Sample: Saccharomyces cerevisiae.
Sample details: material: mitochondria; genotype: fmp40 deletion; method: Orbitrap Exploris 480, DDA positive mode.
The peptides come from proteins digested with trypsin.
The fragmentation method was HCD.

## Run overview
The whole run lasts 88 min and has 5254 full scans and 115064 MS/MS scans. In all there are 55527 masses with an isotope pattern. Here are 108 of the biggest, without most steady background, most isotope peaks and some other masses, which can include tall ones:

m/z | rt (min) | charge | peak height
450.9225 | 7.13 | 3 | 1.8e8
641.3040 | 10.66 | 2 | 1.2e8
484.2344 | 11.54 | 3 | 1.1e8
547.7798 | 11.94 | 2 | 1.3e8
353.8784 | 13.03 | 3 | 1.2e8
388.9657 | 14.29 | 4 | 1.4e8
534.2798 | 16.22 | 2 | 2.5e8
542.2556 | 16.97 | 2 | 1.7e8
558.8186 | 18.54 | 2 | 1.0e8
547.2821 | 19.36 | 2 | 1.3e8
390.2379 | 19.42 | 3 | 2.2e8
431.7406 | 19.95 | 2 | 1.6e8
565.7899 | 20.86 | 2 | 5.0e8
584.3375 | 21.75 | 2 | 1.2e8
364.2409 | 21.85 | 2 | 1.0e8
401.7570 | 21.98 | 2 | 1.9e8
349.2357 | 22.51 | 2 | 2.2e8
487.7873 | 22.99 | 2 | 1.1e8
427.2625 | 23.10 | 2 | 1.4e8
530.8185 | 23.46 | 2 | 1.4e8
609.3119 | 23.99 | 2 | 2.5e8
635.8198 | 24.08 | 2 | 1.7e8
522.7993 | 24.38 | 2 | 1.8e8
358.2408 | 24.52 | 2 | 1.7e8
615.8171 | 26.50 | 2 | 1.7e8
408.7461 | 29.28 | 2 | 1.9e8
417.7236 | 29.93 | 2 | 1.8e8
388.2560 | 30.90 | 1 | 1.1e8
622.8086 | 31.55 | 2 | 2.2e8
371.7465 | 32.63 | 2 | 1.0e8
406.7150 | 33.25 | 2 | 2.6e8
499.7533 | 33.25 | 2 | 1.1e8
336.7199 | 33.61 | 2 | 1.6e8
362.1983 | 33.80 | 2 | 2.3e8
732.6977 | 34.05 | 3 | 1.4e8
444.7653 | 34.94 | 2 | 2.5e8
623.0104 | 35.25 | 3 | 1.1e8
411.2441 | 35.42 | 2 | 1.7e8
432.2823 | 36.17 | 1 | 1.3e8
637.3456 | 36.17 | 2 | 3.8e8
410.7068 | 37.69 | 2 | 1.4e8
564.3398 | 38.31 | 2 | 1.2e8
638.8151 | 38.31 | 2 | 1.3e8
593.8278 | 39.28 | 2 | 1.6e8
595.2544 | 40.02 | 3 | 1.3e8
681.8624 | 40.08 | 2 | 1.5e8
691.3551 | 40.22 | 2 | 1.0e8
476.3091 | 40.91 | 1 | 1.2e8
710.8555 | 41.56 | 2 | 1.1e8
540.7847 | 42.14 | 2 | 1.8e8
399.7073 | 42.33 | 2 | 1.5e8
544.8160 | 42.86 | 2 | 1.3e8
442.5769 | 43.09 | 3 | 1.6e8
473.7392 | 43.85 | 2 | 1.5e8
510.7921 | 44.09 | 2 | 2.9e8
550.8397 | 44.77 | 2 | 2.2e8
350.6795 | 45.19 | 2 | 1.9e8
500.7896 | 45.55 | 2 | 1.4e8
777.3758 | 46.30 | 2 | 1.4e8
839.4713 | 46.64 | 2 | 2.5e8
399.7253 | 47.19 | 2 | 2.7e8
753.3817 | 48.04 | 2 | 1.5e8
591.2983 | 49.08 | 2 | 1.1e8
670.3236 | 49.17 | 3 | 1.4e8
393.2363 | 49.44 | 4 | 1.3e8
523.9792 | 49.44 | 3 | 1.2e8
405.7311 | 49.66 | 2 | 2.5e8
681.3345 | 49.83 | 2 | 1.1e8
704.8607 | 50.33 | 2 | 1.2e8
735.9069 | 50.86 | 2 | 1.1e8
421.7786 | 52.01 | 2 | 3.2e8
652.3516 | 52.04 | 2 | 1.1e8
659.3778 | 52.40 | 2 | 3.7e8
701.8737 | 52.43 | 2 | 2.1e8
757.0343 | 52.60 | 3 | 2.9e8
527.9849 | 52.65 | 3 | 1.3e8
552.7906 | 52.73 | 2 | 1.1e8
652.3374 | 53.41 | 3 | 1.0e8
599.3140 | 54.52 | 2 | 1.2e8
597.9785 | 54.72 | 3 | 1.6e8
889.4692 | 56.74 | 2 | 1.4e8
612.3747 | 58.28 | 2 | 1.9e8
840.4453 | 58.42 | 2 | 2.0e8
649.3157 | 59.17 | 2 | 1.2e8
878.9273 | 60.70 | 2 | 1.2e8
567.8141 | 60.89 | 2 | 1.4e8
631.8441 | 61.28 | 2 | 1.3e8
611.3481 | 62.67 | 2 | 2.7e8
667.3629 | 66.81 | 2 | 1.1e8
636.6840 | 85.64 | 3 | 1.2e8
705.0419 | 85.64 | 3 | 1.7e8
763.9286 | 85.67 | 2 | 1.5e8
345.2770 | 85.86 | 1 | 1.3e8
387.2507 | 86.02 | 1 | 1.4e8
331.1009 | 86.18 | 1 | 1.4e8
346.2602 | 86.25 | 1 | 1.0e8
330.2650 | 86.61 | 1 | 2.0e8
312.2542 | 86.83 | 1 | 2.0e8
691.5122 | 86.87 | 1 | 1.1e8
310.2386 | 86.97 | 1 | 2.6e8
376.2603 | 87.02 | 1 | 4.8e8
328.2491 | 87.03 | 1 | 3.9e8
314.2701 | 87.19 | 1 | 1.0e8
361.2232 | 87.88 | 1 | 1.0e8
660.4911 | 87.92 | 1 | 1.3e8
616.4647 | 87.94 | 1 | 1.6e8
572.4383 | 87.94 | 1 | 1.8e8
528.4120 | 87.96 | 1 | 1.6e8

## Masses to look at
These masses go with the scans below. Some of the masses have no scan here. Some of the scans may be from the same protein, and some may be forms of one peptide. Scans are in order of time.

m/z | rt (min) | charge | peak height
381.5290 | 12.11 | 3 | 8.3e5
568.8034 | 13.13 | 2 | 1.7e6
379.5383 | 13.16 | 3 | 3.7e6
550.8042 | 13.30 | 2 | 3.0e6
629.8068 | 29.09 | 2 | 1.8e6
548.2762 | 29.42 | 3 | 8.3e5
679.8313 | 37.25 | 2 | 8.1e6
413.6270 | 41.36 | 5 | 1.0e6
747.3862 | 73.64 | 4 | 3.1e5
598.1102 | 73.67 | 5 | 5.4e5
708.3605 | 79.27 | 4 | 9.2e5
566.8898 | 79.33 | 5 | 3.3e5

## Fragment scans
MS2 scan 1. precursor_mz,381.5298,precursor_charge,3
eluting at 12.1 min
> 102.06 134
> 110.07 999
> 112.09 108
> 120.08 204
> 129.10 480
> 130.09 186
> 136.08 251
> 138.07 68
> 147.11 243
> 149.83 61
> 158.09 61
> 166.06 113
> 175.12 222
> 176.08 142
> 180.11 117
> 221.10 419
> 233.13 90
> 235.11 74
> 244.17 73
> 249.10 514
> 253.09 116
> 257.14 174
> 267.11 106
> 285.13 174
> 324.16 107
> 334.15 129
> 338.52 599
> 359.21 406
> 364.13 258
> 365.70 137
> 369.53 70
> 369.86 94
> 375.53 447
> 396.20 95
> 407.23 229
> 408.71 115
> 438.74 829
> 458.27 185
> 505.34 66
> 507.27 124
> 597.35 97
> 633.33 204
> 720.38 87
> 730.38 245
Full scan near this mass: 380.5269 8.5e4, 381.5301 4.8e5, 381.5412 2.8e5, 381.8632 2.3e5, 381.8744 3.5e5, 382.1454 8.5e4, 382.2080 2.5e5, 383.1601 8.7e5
Leading candidate: EHDFRVPSR
P(correct): 99%
Fragment assignments: 102.06 = a1+; 110.07 = imm(H); 112.09 = imm(R-NH3); 120.08 = imm(F); 158.09 = y1-NH3+; 175.12 = y1+; 180.11 = y3++; 249.10 = b2-H2O+; 253.09 = HD internal; 267.11 = b2+; 334.15 = b5-H2O++; 338.52 = y8+++; 359.21 = y3+; 364.13 = b3-H2O+; 375.53 = precursor-H2O+++; 438.74 = y7++; 458.27 = y4+; 507.27 = y8++; 597.35 = y5-NH3+

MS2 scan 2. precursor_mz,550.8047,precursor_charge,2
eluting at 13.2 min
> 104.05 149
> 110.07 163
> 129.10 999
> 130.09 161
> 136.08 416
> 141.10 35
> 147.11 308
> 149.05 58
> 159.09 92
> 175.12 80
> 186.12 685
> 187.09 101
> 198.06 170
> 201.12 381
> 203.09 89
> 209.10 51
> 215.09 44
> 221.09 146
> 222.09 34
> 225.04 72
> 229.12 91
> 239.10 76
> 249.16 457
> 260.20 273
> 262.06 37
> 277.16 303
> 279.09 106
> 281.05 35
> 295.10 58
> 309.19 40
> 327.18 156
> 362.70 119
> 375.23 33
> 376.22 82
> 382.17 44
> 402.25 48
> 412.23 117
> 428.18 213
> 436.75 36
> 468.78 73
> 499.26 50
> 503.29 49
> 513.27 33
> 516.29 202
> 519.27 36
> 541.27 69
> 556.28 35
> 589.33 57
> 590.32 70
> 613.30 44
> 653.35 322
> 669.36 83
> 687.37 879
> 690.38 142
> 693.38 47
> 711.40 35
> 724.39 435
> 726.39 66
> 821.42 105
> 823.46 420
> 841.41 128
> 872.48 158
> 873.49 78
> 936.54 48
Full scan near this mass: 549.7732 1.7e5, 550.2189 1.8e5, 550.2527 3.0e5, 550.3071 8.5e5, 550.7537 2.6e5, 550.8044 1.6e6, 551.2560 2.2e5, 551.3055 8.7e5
Leading candidate: DLGKPSGADLK
P(correct): 99%
Fragment assignments: 129.10 = y1-H2O+; 130.09 = y1-NH3+; 147.11 = y1+; 201.12 = a2+; 229.12 = b2+; 260.20 = y2+; 375.23 = y3+; 428.18 = PSGAD internal; 436.75 = y9++; 503.29 = y5+; 541.27 = PSGADL internal; 590.32 = y6+; 669.36 = y7-H2O+; 687.37 = y7+; 726.39 = b8+; 841.41 = b9+; 872.48 = y9+

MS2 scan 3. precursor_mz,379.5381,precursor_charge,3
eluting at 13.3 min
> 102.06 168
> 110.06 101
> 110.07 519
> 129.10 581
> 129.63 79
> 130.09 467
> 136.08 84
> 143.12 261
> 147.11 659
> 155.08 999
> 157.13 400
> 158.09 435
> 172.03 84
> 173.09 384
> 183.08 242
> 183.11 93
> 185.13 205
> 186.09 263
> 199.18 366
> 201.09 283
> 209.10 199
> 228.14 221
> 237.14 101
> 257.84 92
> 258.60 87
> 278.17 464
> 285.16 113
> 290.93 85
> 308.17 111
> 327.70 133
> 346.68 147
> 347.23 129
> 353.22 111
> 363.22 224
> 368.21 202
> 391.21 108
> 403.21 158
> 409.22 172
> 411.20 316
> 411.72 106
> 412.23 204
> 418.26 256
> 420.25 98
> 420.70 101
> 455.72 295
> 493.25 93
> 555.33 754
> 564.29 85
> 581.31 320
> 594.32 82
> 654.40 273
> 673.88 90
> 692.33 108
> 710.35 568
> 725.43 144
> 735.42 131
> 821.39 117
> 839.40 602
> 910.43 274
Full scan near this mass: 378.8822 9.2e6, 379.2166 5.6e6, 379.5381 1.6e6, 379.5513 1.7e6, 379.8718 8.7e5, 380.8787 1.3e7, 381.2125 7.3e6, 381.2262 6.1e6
Leading candidate: ILAEEYRDK
P(correct): 99%
Fragment assignments: 102.06 = imm(E); 129.10 = y1-H2O+; 130.09 = y1-NH3+; 136.08 = imm(Y); 147.11 = y1+; 199.18 = a2+; 346.68 = y5-H2O++; 411.20 = y6-H2O++; 455.72 = y7++; 581.31 = y4+; 692.33 = y5-H2O+; 710.35 = y5+; 821.39 = y6-H2O+; 839.40 = y6+; 910.43 = y7+

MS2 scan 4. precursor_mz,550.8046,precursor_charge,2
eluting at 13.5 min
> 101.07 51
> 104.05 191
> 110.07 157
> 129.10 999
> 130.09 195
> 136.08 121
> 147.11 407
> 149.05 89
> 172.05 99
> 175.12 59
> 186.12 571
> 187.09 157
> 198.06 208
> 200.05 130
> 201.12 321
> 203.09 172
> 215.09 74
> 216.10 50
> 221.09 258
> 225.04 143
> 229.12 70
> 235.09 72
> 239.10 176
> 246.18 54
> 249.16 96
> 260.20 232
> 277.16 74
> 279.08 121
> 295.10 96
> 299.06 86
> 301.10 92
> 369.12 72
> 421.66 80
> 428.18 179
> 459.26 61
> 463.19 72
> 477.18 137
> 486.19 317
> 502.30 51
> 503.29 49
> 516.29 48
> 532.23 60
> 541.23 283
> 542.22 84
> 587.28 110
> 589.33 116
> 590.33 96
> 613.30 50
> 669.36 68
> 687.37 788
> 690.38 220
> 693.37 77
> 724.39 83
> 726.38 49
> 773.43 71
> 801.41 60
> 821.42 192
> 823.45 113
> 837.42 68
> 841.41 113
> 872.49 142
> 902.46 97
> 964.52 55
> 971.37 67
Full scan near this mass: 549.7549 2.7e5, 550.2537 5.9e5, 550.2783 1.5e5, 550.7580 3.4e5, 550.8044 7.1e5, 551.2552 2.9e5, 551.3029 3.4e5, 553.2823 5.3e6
The same precursor as scan 2 and at about the same time. Recurring here: that scan's b2+, b8+, b9+, y1+, y2+, y5+, y7+ and y9+.
Leading candidate: DLGKPSGADLK
P(correct): 99%
Fragment assignments: 129.10 = y1-H2O+; 130.09 = y1-NH3+; 147.11 = y1+; 201.12 = a2+; 216.10 = SGA internal; 229.12 = b2+; 260.20 = y2+; 428.18 = PSGAD internal; 503.29 = y5+; 669.36 = y7-H2O+; 687.37 = y7+; 726.38 = b8+; 841.41 = b9+; 872.49 = y9+
Probably co-isolated: M(+15.99)MMTSGQAVK, charge 2, m/z 550.25; its peaks: 246.18 = y2+; 279.08 = b2+; 502.30 = y5+; 589.33 = y6+; 690.38 = y7+; 821.42 = y8+

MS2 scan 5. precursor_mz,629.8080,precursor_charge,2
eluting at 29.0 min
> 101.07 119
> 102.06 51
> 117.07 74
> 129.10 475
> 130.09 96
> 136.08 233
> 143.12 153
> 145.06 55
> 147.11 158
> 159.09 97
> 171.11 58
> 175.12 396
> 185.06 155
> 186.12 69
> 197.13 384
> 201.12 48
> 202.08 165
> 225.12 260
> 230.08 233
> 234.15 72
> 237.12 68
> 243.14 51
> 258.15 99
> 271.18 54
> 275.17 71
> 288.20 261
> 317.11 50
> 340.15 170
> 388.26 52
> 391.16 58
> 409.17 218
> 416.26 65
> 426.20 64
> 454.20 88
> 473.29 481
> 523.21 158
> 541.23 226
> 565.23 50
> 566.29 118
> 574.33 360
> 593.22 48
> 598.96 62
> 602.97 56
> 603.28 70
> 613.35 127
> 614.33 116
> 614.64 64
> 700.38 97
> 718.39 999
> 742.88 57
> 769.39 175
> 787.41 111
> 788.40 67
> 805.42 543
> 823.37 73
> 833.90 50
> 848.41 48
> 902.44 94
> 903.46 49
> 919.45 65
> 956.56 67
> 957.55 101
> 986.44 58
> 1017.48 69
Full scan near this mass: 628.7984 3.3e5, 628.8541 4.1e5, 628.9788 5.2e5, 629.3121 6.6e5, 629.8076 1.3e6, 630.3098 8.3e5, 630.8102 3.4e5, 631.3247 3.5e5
Leading candidate: (-17.03)-QLDNSSGTGQLR
P(correct): 99%
Fragment assignments: 101.07 = imm(Q); 117.07 = SG-CO internal; 145.06 = SG internal; 175.12 = y1+; 197.13 = a2+; 202.08 = NS internal; 225.12 = b2+; 230.08 = DN internal; 271.18 = y2-NH3+; 288.20 = y2+; 317.11 = DNS internal; 340.15 = b3+; 416.26 = y3+; 426.20 = a4+; 454.20 = b4+; 473.29 = y4+; 523.21 = b5-H2O+; 541.23 = b5+; 574.33 = y5+; 613.35 = y6-H2O+; 614.33 = y6-NH3+; 700.38 = y7-H2O+; 718.39 = y7+; 787.41 = y8-H2O+; 788.40 = y8-NH3+; 805.42 = y8+; 902.44 = y9-NH3+; 919.45 = y9+; 1017.48 = y10-NH3+

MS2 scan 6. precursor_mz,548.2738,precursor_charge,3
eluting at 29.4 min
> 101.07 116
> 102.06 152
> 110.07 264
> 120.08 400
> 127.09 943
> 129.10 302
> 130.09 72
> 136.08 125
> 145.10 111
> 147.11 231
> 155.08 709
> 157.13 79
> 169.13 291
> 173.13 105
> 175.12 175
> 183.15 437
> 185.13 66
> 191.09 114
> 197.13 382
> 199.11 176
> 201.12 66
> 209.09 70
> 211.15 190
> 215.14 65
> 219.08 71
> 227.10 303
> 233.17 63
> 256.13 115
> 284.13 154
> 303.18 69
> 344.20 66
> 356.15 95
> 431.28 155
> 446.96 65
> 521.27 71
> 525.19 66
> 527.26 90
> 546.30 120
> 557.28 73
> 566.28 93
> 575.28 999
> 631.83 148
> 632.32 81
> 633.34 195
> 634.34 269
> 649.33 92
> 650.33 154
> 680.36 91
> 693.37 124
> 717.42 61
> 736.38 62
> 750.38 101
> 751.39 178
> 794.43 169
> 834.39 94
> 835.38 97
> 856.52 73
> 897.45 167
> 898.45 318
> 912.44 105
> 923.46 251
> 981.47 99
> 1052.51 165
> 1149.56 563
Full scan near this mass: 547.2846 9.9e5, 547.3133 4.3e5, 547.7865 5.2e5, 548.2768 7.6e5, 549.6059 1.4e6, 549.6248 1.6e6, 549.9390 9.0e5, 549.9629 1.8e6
Leading candidate: GPEPLPEETFDKQR
P(correct): 90%
Fragment assignments: 101.07 = imm(Q); 102.06 = imm(E); 120.08 = imm(F); 127.09 = a2+; 155.08 = b2+; 175.12 = y1+; 183.15 = PL-CO internal; 199.11 = PE-CO internal; 209.09 = PE-H2O internal; 211.15 = PL internal; 227.10 = PE internal; 256.13 = a3+; 284.13 = b3+; 303.18 = y2+; 356.15 = PEE internal; 431.28 = y3+; 546.30 = y4+; 566.28 = y9-H2O++; 575.28 = y9++; 631.83 = y10++; 680.36 = y11++; 693.37 = y5+; 794.43 = y6+; 923.46 = y7+; 1052.51 = y8+; 1149.56 = y9+

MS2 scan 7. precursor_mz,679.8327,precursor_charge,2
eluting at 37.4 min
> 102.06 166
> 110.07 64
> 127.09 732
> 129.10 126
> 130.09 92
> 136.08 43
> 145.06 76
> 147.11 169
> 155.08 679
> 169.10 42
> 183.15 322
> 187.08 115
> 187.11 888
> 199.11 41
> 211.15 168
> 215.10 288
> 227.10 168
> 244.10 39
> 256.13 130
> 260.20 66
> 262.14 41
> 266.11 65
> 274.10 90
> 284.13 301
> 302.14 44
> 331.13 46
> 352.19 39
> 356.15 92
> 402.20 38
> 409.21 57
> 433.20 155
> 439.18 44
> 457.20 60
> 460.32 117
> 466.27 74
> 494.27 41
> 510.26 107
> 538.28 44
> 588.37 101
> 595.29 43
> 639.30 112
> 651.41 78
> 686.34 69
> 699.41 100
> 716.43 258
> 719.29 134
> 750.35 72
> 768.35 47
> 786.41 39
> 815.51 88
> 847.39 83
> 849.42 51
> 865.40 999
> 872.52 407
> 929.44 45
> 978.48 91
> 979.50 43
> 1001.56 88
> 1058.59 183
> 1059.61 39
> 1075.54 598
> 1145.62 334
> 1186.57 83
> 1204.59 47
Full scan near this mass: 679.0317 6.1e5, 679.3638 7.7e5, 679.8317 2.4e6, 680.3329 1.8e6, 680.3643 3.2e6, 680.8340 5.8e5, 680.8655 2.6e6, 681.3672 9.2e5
Against scan 6, the neutral mass is about 284.15 Da lighter. Recurring here: scan 6's b2+ and b3+. Moved by the same mass, divided by the ion's charge: scan 6's y7+ to 639.30 (y5+ here), y8+ to 768.35 (y6+ here), y9+ to 865.40 (y7+ here), y9++ to 433.20 (y7++ here), y11++ to 538.28 (y9++ here).
Leading candidate: GPEPLPEETFDK
P(correct): 99%
Fragment assignments: 102.06 = imm(E); 127.09 = a2+; 129.10 = y1-H2O+; 130.09 = y1-NH3+; 147.11 = y1+; 155.08 = b2+; 183.15 = PL-CO internal; 199.11 = PE-CO internal; 211.15 = PL internal; 227.10 = PE internal; 256.13 = a3+; 262.14 = y2+; 266.11 = b3-H2O+; 284.13 = b3+; 356.15 = PEE internal; 409.21 = y3+; 433.20 = y7++; 457.20 = PEET internal; 466.27 = a5+; 494.27 = b5+; 510.26 = y4+; 538.28 = y9++; 639.30 = y5+; 719.29 = PEETFD internal; 768.35 = y6+; 847.39 = y7-H2O+; 865.40 = y7+; 978.48 = y8+; 1075.54 = y9+; 1186.57 = y10-H2O+; 1204.59 = y10+
Probably co-isolated: DVSGEGVQQSLLK, charge 2, m/z 680.36; its peaks: 215.10 = b2+; 260.20 = y2+; 302.14 = b3+; 460.32 = y4+; 588.37 = y5+; 716.43 = y6+; 815.51 = y7+; 872.52 = y8+; 1058.59 = y10+; 1145.62 = y11+

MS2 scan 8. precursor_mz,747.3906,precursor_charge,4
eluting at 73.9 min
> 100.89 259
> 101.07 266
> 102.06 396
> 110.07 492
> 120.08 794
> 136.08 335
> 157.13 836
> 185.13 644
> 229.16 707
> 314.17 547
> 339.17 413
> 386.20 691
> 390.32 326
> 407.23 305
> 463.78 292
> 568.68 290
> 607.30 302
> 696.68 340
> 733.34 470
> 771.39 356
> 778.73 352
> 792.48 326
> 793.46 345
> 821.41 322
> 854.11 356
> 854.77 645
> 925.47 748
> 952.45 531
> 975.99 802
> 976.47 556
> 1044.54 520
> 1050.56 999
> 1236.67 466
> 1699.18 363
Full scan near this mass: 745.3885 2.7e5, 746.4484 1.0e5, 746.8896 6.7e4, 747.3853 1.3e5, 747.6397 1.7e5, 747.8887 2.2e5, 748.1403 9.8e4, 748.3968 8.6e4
Leading candidate: LAEIVEMIHTASLLHDDVIDHSDTRR
P(correct): 90%
Fragment assignments: 102.06 = imm(E); 110.07 = imm(H); 157.13 = a2+; 185.13 = b2+; 314.17 = b3+; 386.20 = y6++; 607.30 = y10++; 696.68 = y18+++; 771.39 = y6+; 925.47 = y16++; 975.99 = y17++

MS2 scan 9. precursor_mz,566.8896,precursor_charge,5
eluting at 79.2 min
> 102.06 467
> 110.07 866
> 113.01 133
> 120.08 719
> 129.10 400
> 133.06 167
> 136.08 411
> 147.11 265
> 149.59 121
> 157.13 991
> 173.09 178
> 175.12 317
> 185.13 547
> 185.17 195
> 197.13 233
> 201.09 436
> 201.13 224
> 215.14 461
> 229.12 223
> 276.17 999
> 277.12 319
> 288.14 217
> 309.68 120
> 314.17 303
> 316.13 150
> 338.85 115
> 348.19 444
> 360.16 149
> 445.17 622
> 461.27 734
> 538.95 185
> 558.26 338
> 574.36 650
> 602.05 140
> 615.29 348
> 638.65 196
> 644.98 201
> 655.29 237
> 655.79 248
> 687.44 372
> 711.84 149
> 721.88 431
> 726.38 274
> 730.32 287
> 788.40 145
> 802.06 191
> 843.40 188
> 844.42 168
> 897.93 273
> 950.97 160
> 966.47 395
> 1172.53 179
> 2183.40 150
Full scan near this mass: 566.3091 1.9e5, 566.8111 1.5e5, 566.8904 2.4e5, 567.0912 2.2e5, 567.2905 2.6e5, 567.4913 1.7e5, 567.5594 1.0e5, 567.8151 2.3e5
Against scan 8, this peptide measures about 156.12 Da lighter. Shared peaks include scan 8's b2+ and b3+. Moved by the same mass, divided by the ion's charge: that scan's y17++ to 897.93 (y16++ here).
Leading candidate: LAEIVEMIHTASLLHDDVIDHSDTR
P(correct): 99%
Fragment assignments: 102.06 = imm(E); 110.07 = imm(H); 157.13 = a2+; 175.12 = y1+; 185.13 = b2+; 276.17 = y2+; 314.17 = b3+; 615.29 = y5+; 655.29 = y11++; 655.79 = y11++ isotope; 711.84 = y12++; 730.32 = y6+; 802.06 = y21+++; 843.40 = y7+; 897.93 = y16++; 966.47 = y17++; 1172.53 = y10+

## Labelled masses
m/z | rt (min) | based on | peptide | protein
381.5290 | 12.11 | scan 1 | EHDFRVPSR | COQ1
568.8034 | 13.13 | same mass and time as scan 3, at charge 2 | ILAEEYRDK | COQ1
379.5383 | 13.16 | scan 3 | ILAEEYRDK | COQ1
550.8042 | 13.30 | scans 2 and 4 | DLGKPSGADLK | COQ1
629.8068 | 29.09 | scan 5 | (-17.03)-QLDNSSGTGQLR | CIR2
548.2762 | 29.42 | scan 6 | GPEPLPEETFDKQR | COQ1
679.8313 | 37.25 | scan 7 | GPEPLPEETFDK | COQ1
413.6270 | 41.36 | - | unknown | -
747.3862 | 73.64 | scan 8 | LAEIVEMIHTASLLHDDVIDHSDTRR | COQ1
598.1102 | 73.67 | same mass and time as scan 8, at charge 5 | LAEIVEMIHTASLLHDDVIDHSDTRR | COQ1
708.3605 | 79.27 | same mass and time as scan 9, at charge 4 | LAEIVEMIHTASLLHDDVIDHSDTR | COQ1
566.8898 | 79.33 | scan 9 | LAEIVEMIHTASLLHDDVIDHSDTR | COQ1

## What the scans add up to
- Scans 1, 2, 3, 4, 6, 7, 8 and 9: 7 peptides of Hexaprenyl pyrophosphate synthase, mitochondrial (COQ1, P18900). These scans cover residues 156-169, 178-203, 289-297, 375-385 and 435-443 of its 473 residues.